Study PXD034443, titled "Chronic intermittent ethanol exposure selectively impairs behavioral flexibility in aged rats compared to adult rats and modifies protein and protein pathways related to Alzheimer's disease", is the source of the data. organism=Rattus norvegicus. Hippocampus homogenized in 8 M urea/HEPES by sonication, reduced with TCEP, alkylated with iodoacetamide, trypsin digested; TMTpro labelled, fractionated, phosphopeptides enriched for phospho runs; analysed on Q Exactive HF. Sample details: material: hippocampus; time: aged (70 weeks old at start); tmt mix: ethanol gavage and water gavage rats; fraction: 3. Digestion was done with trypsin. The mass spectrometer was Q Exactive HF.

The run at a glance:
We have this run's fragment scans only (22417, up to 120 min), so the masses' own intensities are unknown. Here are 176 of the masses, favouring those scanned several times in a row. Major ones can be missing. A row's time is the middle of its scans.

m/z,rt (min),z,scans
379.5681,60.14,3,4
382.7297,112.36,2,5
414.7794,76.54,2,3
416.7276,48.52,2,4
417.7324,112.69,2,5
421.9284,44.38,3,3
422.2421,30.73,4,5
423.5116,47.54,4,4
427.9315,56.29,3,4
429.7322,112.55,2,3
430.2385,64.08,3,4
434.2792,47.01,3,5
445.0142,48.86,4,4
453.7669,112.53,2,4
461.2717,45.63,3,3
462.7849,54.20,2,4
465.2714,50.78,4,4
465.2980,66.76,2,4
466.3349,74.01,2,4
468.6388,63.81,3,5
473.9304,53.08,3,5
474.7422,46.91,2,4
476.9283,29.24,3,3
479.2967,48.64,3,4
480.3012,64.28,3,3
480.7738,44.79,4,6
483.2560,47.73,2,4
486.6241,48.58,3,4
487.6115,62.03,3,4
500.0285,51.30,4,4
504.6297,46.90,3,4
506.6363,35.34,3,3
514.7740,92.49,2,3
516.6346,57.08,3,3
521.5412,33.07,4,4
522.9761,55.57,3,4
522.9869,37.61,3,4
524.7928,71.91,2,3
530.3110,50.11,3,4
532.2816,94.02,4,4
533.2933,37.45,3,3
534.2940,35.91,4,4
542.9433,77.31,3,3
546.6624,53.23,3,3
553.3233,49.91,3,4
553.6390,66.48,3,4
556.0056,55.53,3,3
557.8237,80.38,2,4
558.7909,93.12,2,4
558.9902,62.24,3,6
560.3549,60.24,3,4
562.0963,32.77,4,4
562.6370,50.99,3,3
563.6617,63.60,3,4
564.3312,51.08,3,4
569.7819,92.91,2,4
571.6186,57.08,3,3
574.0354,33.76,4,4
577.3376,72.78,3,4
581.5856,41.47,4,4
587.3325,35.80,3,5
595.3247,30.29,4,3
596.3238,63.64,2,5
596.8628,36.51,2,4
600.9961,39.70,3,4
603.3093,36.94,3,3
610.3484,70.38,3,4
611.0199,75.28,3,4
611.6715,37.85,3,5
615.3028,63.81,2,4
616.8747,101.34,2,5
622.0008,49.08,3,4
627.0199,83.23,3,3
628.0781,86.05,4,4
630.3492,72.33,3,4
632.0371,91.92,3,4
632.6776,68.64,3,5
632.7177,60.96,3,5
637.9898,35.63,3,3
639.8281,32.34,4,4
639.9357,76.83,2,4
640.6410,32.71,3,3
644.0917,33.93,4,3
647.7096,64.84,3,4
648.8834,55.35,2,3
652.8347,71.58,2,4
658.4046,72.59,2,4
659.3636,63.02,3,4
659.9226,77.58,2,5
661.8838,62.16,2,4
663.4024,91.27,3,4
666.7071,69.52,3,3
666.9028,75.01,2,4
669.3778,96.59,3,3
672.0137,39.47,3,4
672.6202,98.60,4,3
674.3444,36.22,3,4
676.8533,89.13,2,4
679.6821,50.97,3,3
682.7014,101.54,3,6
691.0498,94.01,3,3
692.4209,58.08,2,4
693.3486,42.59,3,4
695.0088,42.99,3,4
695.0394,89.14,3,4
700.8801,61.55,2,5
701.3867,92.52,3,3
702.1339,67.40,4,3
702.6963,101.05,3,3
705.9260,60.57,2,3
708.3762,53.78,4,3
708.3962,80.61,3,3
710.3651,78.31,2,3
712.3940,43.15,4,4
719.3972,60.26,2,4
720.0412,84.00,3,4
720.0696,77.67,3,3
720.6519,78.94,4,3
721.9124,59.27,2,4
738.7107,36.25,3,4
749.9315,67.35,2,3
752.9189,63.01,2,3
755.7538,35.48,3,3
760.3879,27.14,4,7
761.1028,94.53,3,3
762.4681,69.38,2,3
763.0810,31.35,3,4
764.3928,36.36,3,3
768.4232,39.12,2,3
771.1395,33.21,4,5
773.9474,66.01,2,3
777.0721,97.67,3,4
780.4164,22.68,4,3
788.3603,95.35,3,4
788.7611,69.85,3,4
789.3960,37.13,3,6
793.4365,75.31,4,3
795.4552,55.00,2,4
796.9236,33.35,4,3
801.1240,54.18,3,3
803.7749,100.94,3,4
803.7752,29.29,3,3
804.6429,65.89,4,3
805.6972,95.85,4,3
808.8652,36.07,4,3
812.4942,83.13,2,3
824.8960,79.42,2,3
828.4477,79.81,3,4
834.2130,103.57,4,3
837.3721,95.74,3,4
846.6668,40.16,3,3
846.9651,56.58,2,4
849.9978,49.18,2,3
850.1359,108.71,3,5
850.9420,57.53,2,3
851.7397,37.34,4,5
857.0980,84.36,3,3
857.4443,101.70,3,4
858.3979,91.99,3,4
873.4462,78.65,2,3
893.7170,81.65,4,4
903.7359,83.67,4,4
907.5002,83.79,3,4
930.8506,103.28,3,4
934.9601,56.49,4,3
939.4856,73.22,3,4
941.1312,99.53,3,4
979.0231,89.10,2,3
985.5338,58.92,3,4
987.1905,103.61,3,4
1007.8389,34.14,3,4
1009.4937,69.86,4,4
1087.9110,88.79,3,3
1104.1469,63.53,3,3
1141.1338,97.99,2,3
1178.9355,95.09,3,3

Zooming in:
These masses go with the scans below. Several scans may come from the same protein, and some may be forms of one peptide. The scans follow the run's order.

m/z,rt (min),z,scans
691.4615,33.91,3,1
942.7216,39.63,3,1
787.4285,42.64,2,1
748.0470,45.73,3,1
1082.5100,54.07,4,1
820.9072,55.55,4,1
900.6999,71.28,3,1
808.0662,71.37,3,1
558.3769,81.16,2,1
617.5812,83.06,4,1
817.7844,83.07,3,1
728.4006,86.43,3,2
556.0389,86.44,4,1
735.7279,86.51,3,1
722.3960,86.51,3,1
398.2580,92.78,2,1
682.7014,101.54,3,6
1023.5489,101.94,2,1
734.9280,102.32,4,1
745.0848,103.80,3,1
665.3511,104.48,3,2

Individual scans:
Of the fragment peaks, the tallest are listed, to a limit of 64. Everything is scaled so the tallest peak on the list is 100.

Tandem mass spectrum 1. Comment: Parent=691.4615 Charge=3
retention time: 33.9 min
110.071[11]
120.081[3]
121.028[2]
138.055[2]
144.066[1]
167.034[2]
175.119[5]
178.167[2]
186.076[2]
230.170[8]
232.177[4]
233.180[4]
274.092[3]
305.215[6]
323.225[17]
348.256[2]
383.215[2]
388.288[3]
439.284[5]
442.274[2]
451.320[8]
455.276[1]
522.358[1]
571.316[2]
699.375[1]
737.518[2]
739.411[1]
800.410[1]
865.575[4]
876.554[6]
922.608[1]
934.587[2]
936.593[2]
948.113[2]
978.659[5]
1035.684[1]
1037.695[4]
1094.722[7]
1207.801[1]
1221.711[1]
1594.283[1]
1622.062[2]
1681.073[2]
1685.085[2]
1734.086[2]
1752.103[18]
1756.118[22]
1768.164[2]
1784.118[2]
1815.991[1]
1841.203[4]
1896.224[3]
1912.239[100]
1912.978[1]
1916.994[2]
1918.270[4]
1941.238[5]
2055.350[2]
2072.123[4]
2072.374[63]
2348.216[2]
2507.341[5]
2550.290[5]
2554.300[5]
Potential peptides:
* (tmtpro)-K(tmtpro)QLGPGK(tmtpro)K(tmtpro): 0.90
Fragment assignments:
- precursor, 2072.374
- y1, 451.320
- y5, 1094.722
- intact tag, 305.215
- b3, 978.659
- y4, 1037.695
- b2, 865.575
- b1, 737.518
- b7, 1622.062
- b4, 1035.684
- y6, 1207.801

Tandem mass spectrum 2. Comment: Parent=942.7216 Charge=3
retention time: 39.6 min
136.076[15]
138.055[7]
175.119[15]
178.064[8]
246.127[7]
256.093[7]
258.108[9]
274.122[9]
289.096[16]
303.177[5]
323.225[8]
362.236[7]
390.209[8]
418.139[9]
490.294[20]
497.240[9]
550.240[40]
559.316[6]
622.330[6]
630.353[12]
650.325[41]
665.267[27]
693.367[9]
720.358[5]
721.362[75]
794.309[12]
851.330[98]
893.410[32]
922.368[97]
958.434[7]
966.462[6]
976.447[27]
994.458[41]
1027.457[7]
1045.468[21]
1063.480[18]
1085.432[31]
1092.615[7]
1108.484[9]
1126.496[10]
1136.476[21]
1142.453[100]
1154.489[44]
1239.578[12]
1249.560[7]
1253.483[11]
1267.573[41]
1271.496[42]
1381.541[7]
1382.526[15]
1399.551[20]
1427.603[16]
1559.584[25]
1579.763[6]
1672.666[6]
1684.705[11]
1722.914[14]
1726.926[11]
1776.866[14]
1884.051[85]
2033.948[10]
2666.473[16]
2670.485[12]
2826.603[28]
Potential peptides:
* (tmtpro)-GQC(cam)AN(deam)GTC(cam)LC(cam)QEGYAGEDC(cam)SQR: 0.95
Fragment assignments:
- y10, 1142.453
- y7, 851.330
- y8, 922.368
- b4, 721.362
- b8, 1154.489
- y11, 1271.496
- b7, 994.458
- b9, 1267.573
- b3, 650.325
- y4, 550.240
- b6, 893.410
- y9, 1085.432
- y5, 665.267
- b7-H2O, 976.447
- y13, 1559.584
- b8-H2O, 1136.476
- y12, 1399.551
- b2, 490.294
- internal-QC(cam), 289.096
- b10, 1427.603
- y1, 175.119
- y12-NH3, 1382.526
- Imm-Y, 136.076
- a9, 1239.578
- y6, 794.309
- y11-H2O, 1253.483
- b12, 1684.705
- a8, 1126.496
- a4, 693.367
- internal-C(cam)QE, 418.139
- internal-C(cam)L, 274.122
- internal-QE, 258.108
- y3, 390.209
- b1, 362.236
- b9-H2O, 1249.560
- y12-H2O, 1381.541
- internal-C(cam)L-CO, 246.127
- a7, 966.462
- a3, 622.330
- y14, 1672.666
- y2, 303.177

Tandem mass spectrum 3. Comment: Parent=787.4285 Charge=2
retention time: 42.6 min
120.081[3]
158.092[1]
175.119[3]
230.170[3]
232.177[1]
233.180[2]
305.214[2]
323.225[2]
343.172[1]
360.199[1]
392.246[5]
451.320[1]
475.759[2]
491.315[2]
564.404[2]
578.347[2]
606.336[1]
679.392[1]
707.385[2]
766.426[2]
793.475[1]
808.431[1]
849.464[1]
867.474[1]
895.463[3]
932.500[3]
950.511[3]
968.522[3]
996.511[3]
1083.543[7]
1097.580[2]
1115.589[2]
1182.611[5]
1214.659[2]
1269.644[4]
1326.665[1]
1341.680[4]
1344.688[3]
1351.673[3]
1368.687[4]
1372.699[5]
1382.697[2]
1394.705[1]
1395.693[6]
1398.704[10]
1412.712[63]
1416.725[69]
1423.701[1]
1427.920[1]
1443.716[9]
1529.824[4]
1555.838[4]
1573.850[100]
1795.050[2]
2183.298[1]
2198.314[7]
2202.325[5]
Potential peptides:
* (tmtpro)-SVSTSTTFVQGR: 0.99
Fragment assignments:
- precursor, 1573.850
- y10, 1083.543
- y11, 1182.611
- b1, 392.246
- y1, 175.119
- b7, 968.522
- b7-H2O, 950.511
- y9, 996.511
- Imm-F, 120.081
- y8, 895.463
- b8, 1115.589
- b2, 491.315
- intact tag, 305.214
- b9, 1214.659
- b5, 766.426
- b8-H2O, 1097.580
- b3, 578.347
- y6, 707.385
- y7, 808.431
- b4, 679.392
- b6, 867.474
- y5, 606.336
- y3, 360.199
- y3-NH3, 343.172
- y1-NH3, 158.092
- b6-H2O, 849.464

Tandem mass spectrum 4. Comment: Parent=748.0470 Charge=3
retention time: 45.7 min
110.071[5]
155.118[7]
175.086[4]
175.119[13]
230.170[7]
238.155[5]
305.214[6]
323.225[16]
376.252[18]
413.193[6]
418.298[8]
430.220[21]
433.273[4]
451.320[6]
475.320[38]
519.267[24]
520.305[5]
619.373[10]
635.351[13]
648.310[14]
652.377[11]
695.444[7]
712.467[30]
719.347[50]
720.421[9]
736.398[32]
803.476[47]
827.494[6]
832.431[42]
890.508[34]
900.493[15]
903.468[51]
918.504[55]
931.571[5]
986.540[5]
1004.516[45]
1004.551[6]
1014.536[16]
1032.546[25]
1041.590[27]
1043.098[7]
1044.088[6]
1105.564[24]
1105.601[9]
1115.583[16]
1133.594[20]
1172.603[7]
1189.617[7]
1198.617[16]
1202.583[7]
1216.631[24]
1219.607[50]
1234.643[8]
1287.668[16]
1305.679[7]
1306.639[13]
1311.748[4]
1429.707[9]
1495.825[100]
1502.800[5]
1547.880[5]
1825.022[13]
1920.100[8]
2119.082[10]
Potential peptides: no peptide assigned

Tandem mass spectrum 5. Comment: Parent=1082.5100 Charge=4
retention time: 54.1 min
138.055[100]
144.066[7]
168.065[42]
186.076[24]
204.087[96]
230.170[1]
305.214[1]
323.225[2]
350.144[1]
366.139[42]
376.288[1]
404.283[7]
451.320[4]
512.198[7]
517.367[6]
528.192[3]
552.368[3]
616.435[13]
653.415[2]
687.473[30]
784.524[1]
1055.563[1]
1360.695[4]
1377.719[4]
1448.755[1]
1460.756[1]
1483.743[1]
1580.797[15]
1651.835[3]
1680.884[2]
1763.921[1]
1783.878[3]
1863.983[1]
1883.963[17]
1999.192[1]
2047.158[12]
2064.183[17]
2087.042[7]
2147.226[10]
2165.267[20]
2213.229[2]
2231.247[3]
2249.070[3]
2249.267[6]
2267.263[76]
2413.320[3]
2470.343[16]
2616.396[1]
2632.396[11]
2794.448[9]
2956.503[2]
Potential peptides:
* (tmtpro)-VLVAPPSEEANTTK(tmtpro) plus an N-glycan near 2263 Da; its composition is open: 0.90
Fragment assignments:
- HexNAc fragment oxonium, 138.055
- HexNAc oxonium, 204.087
- Y1, 2267.263
- HexNAc-2H2O oxonium, 168.065
- HexHexNAc oxonium, 366.139
- b4, 687.473
- HexNAc-H2O oxonium, 186.076
- Y0, 2064.183
- Y2, 2470.343
- b3, 616.435
- Y3, 2632.396
- Y4, 2794.448
- HexNAc fragment oxonium, 144.066
- HexHexNAcFuc oxonium, 512.198
- b1, 404.283
- b2, 517.367
- y10, 1377.719
- y1, 451.320
- y10-NH3, 1360.695
- Hex2HexNAc oxonium, 528.192
- Y1+Fuc, 2413.320
- y2, 552.368
- Y5, 2956.503
- y3, 653.415
- y11, 1448.755
- b5, 784.524
- a1, 376.288
- intact tag, 305.214
- Y2+Fuc, 2616.396

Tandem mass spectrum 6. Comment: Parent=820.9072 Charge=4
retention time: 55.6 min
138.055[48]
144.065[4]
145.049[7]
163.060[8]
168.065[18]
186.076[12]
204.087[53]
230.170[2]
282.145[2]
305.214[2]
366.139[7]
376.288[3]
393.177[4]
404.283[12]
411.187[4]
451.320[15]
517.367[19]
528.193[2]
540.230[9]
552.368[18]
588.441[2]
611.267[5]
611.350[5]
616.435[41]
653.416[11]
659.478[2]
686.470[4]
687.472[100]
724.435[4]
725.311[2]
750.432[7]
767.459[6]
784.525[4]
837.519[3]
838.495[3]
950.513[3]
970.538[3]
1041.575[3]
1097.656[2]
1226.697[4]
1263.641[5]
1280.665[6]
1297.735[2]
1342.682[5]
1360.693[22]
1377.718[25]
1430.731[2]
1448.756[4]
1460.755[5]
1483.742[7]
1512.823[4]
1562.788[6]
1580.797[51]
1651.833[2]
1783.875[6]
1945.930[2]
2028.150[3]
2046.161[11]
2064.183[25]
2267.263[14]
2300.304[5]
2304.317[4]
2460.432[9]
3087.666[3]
Potential peptides:
* (tmtpro)-VLVAPPSEEAN(HexNAc2Hex5)TTK(tmtpro): 0.90
Fragment assignments:
- b4, 687.472
- HexNAc oxonium, 204.087
- HexNAc fragment oxonium, 138.055
- b3, 616.435
- Y0, 2064.183
- y10, 1377.718
- y10-NH3, 1360.693
- b2, 517.367
- HexNAc-2H2O oxonium, 168.065
- y2, 552.368
- y1, 451.320
- Y1, 2267.263
- b1, 404.283
- HexNAc-H2O oxonium, 186.076
- y3, 653.416
- internal-PPSEE, 540.230
- HexHexNAc oxonium, 366.139
- y4-NH3, 750.432
- y4, 767.459
- y9, 1280.665
- internal-PPSEEA, 611.267
- y9-NH3, 1263.641
- HexNAc fragment oxonium, 144.065
- b12, 1512.823
- b5, 784.525
- y11, 1448.756
- internal-PPSE, 411.187
- b9, 1226.697
- y5, 838.495
- y6-NH3, 950.513
- a1, 376.288
- intact tag, 305.214
- b8, 1097.656
- Hex2HexNAc oxonium, 528.193
- a3, 588.441
- b10, 1297.735
- a4, 659.478
- internal-PPS, 282.145

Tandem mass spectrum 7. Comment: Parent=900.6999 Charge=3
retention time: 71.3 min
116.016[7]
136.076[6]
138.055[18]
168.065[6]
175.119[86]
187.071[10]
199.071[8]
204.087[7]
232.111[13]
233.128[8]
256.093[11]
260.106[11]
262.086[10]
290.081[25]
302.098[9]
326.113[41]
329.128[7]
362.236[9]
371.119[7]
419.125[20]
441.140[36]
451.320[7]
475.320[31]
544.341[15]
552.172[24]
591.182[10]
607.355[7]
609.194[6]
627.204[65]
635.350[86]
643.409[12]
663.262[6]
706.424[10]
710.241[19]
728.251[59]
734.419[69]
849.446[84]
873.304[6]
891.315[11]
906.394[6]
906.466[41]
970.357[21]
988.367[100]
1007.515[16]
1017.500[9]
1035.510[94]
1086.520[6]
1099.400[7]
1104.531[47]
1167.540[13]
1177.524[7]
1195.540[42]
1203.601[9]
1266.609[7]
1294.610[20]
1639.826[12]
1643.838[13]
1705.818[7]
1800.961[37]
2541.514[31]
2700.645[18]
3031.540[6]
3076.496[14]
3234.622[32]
Potential peptides:
* (tmtpro)-GLC(cam)VDGEC(cam)VC(cam)EEPYTGEDC(triox)R: 0.90
Fragment assignments:
- y8, 988.367
- b7, 1035.510
- b3, 635.350
- y1, 175.119
- b5, 849.446
- b4, 734.419
- y5, 627.204
- y6, 728.251
- b8, 1195.540
- y2, 326.113
- b6, 906.466
- y3, 441.140
- b2, 475.320
- internal-EC(cam), 290.081
- y4-H2O, 552.172
- y8-H2O, 970.357
- internal-C(cam)EE, 419.125
- b9, 1294.610
- y6-H2O, 710.241
- a7, 1007.515
- internal-C(cam)V-CO, 232.111
- a8, 1167.540
- y7, 891.315
- internal-C(cam)V, 260.106
- a4, 706.424
- internal-GE, 187.071
- internal-EC(cam)-CO, 262.086
- b7-H2O, 1017.500
- internal-DGE, 302.098
- b1, 362.236
- a3, 607.355
- a9, 1266.609
- y9-H2O, 1099.400
- b8-H2O, 1177.524
- Imm-Y, 136.076
- y5-H2O, 609.194
- internal-PYTGED, 663.262
- y7-H2O, 873.304

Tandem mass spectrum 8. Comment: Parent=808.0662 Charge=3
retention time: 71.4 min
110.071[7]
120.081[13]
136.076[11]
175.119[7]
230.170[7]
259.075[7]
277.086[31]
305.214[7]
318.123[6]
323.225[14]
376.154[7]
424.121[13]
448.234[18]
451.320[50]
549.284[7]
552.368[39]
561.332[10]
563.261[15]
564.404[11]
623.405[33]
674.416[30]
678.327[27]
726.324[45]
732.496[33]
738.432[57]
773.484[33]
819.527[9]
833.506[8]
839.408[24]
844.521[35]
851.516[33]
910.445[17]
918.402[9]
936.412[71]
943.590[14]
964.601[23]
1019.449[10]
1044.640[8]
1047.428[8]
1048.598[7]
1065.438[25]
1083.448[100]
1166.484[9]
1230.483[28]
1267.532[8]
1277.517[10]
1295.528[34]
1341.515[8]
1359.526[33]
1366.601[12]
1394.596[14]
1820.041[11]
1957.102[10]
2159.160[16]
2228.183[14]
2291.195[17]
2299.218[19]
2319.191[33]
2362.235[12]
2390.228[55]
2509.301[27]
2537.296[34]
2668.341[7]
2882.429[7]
Potential peptides:
* (tmtpro)-DEEEEM(ox)M(ox)EVLLDATK(tmtpro): 0.99
Fragment assignments:
- b6, 1083.448
- b5, 936.412
- y4, 738.432
- y1, 451.320
- y2, 552.368
- b8-CH4SO, 1295.528
- y5, 851.516
- b8, 1359.526
- y3, 623.405
- internal-EM(ox), 277.086
- b7, 1230.483
- b3, 678.327
- b6-H2O, 1065.438
- y6, 964.601
- b9-CH4SO, 1394.596
- internal-EM(ox)M(ox), 424.121
- b6-CH4SO, 1019.449
- b5-H2O, 918.402
- b7-CH4SO, 1166.484
- y5-H2O, 833.506
- b8-H2O, 1341.515
- intact tag, 305.214
- b2, 549.284
- internal-EM(ox)-H2O, 259.075
- internal-M(ox)EV, 376.154

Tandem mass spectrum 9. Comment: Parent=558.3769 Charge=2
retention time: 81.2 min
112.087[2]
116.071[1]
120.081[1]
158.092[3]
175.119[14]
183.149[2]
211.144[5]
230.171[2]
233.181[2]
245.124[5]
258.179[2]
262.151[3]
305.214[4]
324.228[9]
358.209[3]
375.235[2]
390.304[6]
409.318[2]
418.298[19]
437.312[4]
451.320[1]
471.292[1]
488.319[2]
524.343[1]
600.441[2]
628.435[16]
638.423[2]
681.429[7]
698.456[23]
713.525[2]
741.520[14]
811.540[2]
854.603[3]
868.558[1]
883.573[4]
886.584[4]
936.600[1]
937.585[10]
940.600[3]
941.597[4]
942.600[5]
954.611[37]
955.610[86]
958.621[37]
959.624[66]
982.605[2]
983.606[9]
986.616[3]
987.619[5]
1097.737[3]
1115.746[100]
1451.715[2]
Potential peptides:
* (tmtpro)-LPLIISR: 0.60
* (tmtpro)-LPLLLSR: 0.40
Leucine and isoleucine cannot be told apart here.
Fragment assignments (top candidate):
- precursor, 1115.746
- y6, 698.456
- b1, 418.298
- b3, 628.435
- y1, 175.119
- b4, 741.520
- internal-PLI, 324.228
- y6-NH3, 681.429
- a1, 390.304
- y2-NH3, 245.124
- intact tag, 305.214
- internal-PLII, 437.312
- y1-NH3, 158.092
- b5, 854.603
- y2, 262.151
- y3-NH3, 358.209
- y4, 488.319
- a3, 600.441
- Imm-R-NH3, 112.087
- y3, 375.235
- a4, 713.525
- y4-NH3, 471.292
- internal-PLIIS, 524.343

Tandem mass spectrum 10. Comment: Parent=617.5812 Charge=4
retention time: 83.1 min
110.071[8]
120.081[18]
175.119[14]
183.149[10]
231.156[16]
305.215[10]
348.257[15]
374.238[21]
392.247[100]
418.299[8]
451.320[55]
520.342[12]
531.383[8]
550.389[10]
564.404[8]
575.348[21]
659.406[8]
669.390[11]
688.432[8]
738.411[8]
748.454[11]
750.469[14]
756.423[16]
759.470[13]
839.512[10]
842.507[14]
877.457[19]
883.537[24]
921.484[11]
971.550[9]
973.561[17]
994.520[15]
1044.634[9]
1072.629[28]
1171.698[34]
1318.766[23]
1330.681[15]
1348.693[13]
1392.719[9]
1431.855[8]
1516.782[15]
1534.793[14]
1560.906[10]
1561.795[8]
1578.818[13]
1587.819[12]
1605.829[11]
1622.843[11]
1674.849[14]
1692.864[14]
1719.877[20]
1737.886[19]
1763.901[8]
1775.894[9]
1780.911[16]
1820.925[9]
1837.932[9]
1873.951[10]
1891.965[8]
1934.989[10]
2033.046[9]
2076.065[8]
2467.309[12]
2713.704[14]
Potential peptides:
* (tmtpro)-SPPTSASVSTVIDGPTQILVR, carrying a calcium ion in place of two protons (+37.947 Da) at an undetermined site: 0.40
* anything else: 0.60
Fragment assignments:
- b1, 392.247
- y8, 883.537
- y17, 1780.911
- b5-H2O, 756.423
- y1, 175.119
- precursor, 2467.309
- y15, 1622.843
- b4-H2O, 669.390
- y15-NH3, 1605.829
- intact tag, 305.215
- y17-NH3, 1763.901
- y20, 2076.065

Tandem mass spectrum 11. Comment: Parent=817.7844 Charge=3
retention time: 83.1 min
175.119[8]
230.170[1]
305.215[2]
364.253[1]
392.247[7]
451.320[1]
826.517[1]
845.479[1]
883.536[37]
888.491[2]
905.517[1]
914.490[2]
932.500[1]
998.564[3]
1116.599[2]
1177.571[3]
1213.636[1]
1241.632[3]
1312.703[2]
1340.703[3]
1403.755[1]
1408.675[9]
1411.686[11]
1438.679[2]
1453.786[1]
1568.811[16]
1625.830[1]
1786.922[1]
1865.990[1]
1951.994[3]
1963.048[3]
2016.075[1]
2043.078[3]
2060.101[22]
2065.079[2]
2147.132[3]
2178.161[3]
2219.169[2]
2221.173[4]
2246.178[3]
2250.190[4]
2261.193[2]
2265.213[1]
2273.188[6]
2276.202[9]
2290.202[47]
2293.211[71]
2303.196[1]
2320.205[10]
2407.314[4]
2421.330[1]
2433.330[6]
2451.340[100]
Potential peptides: unknown

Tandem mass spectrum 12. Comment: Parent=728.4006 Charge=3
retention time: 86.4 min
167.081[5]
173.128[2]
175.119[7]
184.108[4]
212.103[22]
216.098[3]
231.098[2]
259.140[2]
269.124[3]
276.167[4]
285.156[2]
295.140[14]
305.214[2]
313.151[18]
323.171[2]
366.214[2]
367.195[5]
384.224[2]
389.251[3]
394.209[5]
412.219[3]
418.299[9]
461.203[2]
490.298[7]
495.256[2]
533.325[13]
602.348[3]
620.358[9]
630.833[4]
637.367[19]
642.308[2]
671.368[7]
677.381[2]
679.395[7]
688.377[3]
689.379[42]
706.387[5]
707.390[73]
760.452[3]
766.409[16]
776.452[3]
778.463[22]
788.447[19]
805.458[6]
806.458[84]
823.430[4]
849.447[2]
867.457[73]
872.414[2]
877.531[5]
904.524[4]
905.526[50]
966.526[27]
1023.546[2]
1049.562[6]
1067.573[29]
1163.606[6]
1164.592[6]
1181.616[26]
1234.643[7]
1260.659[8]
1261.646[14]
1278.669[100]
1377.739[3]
Potential peptides:
* (tmtpro)-LDSSVVPNTVTEFTITR: 0.99
Fragment assignments:
- y11, 1278.669
- b5, 806.458
- y7, 867.457
- b4, 707.390
- b6, 905.526
- y12^2, 689.379
- y9, 1067.573
- y8, 966.526
- y10, 1181.616
- a5, 778.463
- internal-PN, 212.103
- b5-H2O, 788.447
- y5, 637.367
- internal-PNT, 313.151
- y6, 766.409
- y11-NH3, 1261.646
- internal-PNT-H2O, 295.140
- b2, 533.325
- b1, 418.299
- b3, 620.358
- y11-H2O, 1260.659
- y1, 175.119
- a4, 679.395
- y4, 490.298
- y10-NH3, 1164.592
- y9-H2O, 1049.562
- y10-H2O, 1163.606
- a6, 877.531
- internal-PN-CO, 184.108
- y11-H2O^2, 630.833
- y2, 276.167
- y3, 389.251
- b3-H2O, 602.348
- internal-NT, 216.098
- internal-VPNT, 412.219
- y12, 1377.739
- y2-NH3, 259.140
- y7-H2O, 849.447
- internal-PNTVTE, 642.308
- intact tag, 305.214
- internal-TE, 231.098

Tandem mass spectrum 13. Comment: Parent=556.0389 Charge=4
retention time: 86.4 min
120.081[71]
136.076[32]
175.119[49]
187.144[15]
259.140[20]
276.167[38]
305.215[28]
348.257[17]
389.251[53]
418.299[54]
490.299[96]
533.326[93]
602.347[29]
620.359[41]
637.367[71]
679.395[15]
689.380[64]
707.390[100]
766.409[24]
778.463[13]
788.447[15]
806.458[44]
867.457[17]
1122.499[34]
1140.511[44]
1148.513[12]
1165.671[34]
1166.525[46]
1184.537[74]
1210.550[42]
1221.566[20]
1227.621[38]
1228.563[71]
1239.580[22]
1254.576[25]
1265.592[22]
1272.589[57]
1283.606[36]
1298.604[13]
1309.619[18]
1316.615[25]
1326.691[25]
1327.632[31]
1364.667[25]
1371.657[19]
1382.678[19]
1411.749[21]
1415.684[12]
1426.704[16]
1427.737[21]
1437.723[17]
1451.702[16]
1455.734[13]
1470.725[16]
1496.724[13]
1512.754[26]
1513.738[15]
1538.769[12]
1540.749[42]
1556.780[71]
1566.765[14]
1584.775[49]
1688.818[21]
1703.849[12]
Potential peptides: unidentified

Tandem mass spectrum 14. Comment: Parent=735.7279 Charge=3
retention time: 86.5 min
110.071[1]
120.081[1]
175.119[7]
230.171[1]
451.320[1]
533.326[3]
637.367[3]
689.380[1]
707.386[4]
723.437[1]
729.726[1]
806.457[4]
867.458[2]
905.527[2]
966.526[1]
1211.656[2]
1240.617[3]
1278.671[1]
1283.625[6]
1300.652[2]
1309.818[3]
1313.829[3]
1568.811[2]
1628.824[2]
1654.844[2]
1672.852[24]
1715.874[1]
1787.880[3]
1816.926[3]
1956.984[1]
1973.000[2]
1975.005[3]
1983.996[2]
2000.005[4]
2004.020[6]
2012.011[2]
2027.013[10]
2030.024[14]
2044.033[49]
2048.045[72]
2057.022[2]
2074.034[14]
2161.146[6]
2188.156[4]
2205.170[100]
Potential peptides: unidentified

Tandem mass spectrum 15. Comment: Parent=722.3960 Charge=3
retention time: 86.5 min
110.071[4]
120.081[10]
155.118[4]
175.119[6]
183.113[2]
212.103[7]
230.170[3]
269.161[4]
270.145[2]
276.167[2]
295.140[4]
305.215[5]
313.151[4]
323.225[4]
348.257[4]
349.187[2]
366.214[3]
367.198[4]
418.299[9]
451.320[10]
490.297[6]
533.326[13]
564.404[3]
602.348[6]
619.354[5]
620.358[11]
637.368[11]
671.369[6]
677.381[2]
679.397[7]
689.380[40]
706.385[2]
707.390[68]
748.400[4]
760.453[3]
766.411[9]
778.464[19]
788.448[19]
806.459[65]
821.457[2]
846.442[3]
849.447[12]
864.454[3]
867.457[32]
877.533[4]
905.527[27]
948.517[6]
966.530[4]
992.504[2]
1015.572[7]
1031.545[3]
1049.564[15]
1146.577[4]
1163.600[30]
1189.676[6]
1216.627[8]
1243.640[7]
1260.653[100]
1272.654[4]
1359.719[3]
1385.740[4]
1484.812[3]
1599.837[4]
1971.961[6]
Relative to scan 12, the neutral mass is about 18.01 Da lighter. Shared peaks include scan 12's b6, y1, y2, y4, y5, y6, y7 and y8. Moved by the same mass: scan 12's y9 to 1049.564, y10 to 1163.600, y11 to 1260.653, y12 to 1359.719.
Potential peptides:
* (tmtpro)-LDSSVVPNT(-h2o)VTEFTITR: 0.85
* anything else: 0.15
Fragment assignments:
- y11, 1260.653
- b4, 707.390
- b5, 806.459
- b4-H2O, 689.380
- y7, 867.457
- y10, 1163.600
- b6, 905.527
- a5, 778.464
- b5-H2O, 788.448
- y9, 1049.564
- b2, 533.326
- y7-H2O, 849.447
- y5, 637.368
- b3, 620.358
- Imm-F, 120.081
- b1, 418.299
- y6, 766.411
- a4, 679.397
- internal-PN, 212.103
- y11-NH3, 1243.640
- y12-H2O^2, 671.369
- y8-H2O, 948.517
- y1, 175.119
- y4, 490.297
- b3-H2O, 602.348
- y5-H2O, 619.354
- intact tag, 305.215
- y8, 966.530
- a6, 877.533
- y10-NH3, 1146.577
- internal-PNT(-h2o), 295.140
- y6-H2O, 748.400
- internal-T(-h2o)V-CO, 155.118
- y9-H2O, 1031.545
- y12, 1359.719
- internal-T(-h2o)V, 183.113
- y2, 276.167

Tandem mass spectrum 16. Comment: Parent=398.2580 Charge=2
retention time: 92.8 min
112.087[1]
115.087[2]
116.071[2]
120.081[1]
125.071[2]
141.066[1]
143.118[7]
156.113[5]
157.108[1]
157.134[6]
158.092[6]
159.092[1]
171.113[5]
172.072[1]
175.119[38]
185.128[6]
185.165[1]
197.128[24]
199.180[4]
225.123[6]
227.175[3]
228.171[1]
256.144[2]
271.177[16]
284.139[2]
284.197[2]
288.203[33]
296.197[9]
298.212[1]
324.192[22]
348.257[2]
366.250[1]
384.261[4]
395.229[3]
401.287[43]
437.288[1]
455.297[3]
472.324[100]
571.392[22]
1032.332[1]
Potential peptides:
* (ac)-LPAALLR: 0.60
* (ac)-LPAAILR: 0.35
Leucine and isoleucine cannot be told apart here.
Fragment assignments (top candidate):
- y4, 472.324
- y3, 401.287
- y1, 175.119
- y2, 288.203
- b3, 324.192
- y2-NH3, 271.177
- a3, 296.197
- internal-AL, 185.128
- y1-NH3, 158.092
- internal-AL-CO, 157.134
- internal-LL-CO, 199.180
- y3-NH3, 384.261
- b4, 395.229
- y4-NH3, 455.297
- internal-LL, 227.175
- internal-ALL, 298.212
- Imm-R-NH3, 112.087
- y1-H2O, 157.108

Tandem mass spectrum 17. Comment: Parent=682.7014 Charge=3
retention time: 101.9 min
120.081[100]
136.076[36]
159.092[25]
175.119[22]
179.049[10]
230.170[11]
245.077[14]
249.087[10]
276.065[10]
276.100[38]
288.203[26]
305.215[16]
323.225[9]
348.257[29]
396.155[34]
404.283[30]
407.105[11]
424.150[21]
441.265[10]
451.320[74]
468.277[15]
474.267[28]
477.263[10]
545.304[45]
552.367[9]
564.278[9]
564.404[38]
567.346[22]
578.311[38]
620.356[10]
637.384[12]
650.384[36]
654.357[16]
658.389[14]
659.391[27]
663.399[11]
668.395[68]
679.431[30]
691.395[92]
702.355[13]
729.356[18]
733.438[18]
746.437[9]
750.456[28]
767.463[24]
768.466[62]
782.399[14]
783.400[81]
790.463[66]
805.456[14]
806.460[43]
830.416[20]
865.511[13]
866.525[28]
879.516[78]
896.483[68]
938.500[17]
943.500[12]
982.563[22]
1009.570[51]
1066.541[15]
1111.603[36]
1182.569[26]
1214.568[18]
Potential peptides:
* (tmtpro)-VYTVVDEMFLAGEIR: 0.99
Fragment assignments:
- Imm-F, 120.081
- b3, 668.395
- y5, 545.304
- b3-H2O, 650.384
- Imm-Y, 136.076
- b1, 404.283
- y4, 474.267
- b5, 866.525
- y2, 288.203
- b4, 767.463
- y1, 175.119
- b2, 567.346
- intact tag, 305.215
- y6, 658.389
- y7, 805.456
Further peaks fit a co-eluting peptide: (tmtpro)-GDTLVLGDMDGNLNFWDLK(tmtpro) (4+), giving y1 451.320, b2 477.263, y2 564.404, b3 578.311, y3 679.431, b4 691.395, b5 790.463, y4 865.511

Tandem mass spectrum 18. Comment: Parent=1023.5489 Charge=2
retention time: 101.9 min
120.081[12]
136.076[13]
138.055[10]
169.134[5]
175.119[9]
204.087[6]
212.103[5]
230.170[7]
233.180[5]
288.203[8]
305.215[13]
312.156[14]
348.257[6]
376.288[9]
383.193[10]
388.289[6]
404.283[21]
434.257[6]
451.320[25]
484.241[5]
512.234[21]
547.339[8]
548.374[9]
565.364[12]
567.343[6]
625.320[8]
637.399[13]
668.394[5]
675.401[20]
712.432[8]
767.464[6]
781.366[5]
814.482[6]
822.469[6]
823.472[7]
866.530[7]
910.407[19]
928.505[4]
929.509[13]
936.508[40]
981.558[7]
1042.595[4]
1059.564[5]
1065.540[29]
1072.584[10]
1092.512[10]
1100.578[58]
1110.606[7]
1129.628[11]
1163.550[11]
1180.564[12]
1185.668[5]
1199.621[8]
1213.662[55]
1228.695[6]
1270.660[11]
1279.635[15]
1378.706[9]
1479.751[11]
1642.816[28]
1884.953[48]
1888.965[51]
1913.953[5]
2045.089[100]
Same neutral mass as scan 17, in a different charge state and at about the same time. Shared peaks include scan 17's b1, b2, b3, b4, b5, y1 and y2.
Potential peptides:
* (tmtpro)-VYTVVDEMFLAGEIR: 0.99
Fragment assignments:
- y9, 1065.540
- y14, 1642.816
- b1, 404.283
- y11, 1279.635
- intact tag, 305.215
- Imm-Y, 136.076
- Imm-F, 120.081
- y10, 1180.564
- y10-NH3, 1163.550
- y13, 1479.751
- y12, 1378.706
- a1, 376.288
- y1, 175.119
- y2, 288.203
- b6, 981.558
- b5, 866.530
- b7, 1110.606
- b4, 767.464
- b2, 567.343
- b3, 668.394

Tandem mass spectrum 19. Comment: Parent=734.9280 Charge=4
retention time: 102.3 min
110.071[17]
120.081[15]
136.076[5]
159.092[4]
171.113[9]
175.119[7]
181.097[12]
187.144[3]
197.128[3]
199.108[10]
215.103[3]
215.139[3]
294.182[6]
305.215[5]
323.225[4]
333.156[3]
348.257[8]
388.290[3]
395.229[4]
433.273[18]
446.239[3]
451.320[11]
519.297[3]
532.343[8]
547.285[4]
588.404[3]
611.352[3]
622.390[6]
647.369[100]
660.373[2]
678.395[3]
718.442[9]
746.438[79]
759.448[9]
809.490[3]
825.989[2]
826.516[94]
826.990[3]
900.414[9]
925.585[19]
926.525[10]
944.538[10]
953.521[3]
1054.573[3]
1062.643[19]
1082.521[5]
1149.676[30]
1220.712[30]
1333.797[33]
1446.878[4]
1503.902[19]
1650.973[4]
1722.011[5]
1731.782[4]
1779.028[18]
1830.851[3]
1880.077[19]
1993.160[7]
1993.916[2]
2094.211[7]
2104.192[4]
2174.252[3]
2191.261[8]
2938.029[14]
Potential peptides:
* (tmtpro)-QVDVPTLTGAFGILASHVPTLQVLR: 0.99
Fragment assignments:
- b3, 647.369
- y7, 826.516
- b4, 746.438
- y12, 1333.797
- y11, 1220.712
- y10, 1149.676
- y18, 1880.077
- y8, 925.585
- y14, 1503.902
- y9, 1062.643
- b1, 433.273
- y17, 1779.028
- Imm-H, 110.071
- Imm-F, 120.081
- internal-PT-H2O, 181.097
- b6-H2O, 926.525
- internal-PT, 199.108
- b6, 944.538
- internal-GI, 171.113
- a4, 718.442
- b2, 532.343
- y21, 2191.261
- y20, 2094.211
- y1, 175.119
- y19, 1993.160
- intact tag, 305.215
- y16, 1722.011
- y15, 1650.973
- y13, 1446.878
- internal-VD, 215.103
- internal-TL-CO, 187.144
- internal-GAFG, 333.156
- y7-NH3, 809.490
- internal-VP, 197.128
- internal-TL, 215.139
- y21-NH3, 2174.252
- y15^2, 825.989

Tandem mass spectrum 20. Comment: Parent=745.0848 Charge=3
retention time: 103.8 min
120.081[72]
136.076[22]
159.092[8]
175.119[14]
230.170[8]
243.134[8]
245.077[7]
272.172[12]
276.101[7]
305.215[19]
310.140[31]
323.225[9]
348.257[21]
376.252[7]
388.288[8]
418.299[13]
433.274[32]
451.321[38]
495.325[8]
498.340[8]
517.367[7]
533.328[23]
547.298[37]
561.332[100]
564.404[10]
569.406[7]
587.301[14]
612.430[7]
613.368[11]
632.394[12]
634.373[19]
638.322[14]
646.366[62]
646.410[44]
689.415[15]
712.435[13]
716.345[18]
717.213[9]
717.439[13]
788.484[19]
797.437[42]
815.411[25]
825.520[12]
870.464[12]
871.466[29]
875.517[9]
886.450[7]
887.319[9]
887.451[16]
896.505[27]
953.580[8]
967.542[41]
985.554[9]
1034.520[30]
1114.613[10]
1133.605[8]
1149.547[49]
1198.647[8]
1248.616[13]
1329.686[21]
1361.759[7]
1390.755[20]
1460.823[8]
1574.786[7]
Potential peptides:
* (tmtpro)-LVDGVSEEFQLVDLLPR: 0.99
Fragment assignments:
- Imm-F, 120.081
- intact tag, 305.215
- b5, 788.484
- b4, 689.415
- y1, 175.119
- y6, 712.435
- b1, 418.299
- b3, 632.394
- y7, 825.520
- y2, 272.172
- y5, 613.368
- b6, 875.517
- y4, 498.340
- y8, 953.580
- b8, 1133.605
- b2, 517.367

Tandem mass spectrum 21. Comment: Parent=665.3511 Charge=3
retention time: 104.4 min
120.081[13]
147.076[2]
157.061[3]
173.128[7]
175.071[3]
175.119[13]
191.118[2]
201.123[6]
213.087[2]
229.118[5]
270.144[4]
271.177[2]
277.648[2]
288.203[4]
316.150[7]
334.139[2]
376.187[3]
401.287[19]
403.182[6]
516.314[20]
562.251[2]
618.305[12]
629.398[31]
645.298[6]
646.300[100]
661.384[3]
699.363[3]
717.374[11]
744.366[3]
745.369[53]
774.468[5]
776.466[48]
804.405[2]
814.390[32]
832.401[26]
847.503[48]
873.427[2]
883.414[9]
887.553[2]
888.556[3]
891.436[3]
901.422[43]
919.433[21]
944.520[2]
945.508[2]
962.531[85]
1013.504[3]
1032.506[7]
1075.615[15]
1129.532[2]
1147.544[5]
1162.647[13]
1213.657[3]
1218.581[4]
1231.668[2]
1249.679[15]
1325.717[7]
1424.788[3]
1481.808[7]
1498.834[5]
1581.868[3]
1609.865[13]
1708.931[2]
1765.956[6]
Potential peptides:
* (tmtpro)-N(-nh3)DEVSSLDAFLDLIR: 0.70
* anything else: 0.30
Fragment assignments:
- b3, 646.300
- y8, 962.531
- b4, 745.369
- y7, 847.503
- y6, 776.466
- b6-H2O, 901.422
- b5-H2O, 814.390
- y5, 629.398
- b5, 832.401
- b6, 919.433
- y4, 516.314
- y3, 401.287
- y11, 1249.679
- y9, 1075.615
- y1, 175.119
- Imm-F, 120.081
- y10, 1162.647
- a3, 618.305
- a4, 717.374
- internal-EVS, 316.150
- internal-SL-CO, 173.128
- internal-EVSS, 403.182
- internal-SL, 201.123
- b8, 1147.544
- internal-EV, 229.118
- b9, 1218.581
- y2, 288.203
- internal-SS, 175.071
- a6, 891.436
- internal-FLD, 376.187
- internal-SS-H2O, 157.061
- y8-H2O, 944.520
- b8-H2O, 1129.532
- y11-H2O, 1231.668
- y8-NH3, 945.508
- y2-NH3, 271.177
- a5, 804.405
- internal-DAF, 334.139
- internal-SS-CO, 147.076

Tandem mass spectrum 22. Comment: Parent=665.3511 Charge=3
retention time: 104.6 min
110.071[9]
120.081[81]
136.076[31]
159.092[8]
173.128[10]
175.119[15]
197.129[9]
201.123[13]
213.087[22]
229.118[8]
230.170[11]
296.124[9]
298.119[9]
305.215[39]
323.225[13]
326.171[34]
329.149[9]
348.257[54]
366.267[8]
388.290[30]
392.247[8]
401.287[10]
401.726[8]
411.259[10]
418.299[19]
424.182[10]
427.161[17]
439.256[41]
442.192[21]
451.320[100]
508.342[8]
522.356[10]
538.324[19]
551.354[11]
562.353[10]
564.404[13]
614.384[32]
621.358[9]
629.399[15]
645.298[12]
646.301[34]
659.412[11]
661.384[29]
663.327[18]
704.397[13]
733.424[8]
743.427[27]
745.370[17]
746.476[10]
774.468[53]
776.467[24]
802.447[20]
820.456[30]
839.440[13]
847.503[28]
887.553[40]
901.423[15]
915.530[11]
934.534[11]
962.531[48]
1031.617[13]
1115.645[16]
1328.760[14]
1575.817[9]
Potential peptides: unknown

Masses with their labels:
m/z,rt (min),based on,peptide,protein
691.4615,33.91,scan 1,(tmtpro)-K(tmtpro)QLGPGK(tmtpro)K(tmtpro),Slc1a2
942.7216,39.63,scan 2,(tmtpro)-GQC(cam)AN(deam)GTC(cam)LC(cam)QEGYAGEDC(cam)SQR,Tnr
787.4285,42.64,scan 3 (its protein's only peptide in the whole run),(tmtpro)-SVSTSTTFVQGR,Dnajb2 (rests on one peptide)
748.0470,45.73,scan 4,no label,-
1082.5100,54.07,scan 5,(tmtpro)-VLVAPPSEEANTTK(tmtpro) carrying about 2263 Da of N-glycan of unsettled composition,Slc1a2
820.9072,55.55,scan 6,(tmtpro)-VLVAPPSEEAN(HexNAc2Hex5)TTK(tmtpro),Slc1a2
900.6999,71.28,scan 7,(tmtpro)-GLC(cam)VDGEC(cam)VC(cam)EEPYTGEDC(triox)R,Tnr
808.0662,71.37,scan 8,(tmtpro)-DEEEEM(ox)M(ox)EVLLDATK(tmtpro),Tnr
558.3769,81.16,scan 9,(tmtpro)-LPLIISR (I or L uncertain),a variant or close relative of Slc1a2
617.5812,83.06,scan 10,"(tmtpro)-SPPTSASVSTVIDGPTQILVR and a calcium ion in place of two protons (+37.947 Da), position not fixed by the fragments (only a guess)","Tnr, if the peptide is right"
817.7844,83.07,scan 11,no label,-
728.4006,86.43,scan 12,(tmtpro)-LDSSVVPNTVTEFTITR,Tnr
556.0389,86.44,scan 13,no label,-
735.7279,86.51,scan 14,no label,-
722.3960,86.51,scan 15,(tmtpro)-LDSSVVPNT(-h2o)VTEFTITR,Tnr
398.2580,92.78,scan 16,(ac)-LPAALLR (I or L uncertain),Atp5f1d
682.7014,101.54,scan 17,(tmtpro)-VYTVVDEMFLAGEIR,Ap2s1
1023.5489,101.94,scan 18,(tmtpro)-VYTVVDEMFLAGEIR,Ap2s1
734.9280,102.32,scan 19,(tmtpro)-QVDVPTLTGAFGILASHVPTLQVLR,Atp5f1d
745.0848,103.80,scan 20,(tmtpro)-LVDGVSEEFQLVDLLPR,Tnr
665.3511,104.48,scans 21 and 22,(tmtpro)-N(-nh3)DEVSSLDAFLDLIR (uncertain),"Slc1a2, if the peptide is right"

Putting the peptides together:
- Scans 1, 5, 6 and 9: 3 peptides of Excitatory amino acid transporter 2 (Slc1a2, P31596) or of its close relatives. Scan 21 may belong here too.
- Scans 2, 7, 8, 12, 15 and 20: 5 peptides of Tenascin-R (Tnr, F1LQ63). These scans cover residues 243-262, 274-295, 812-826, 906-922 and 998-1014 of its 1358 residues. Scan 10 may belong here too.
- Scans 16 and 19: 2 peptides of ATP synthase F(1) complex subunit delta, mitochondrial (Atp5f1d, P35434). These scans cover residues 2-8 and 57-81 of its 168 residues.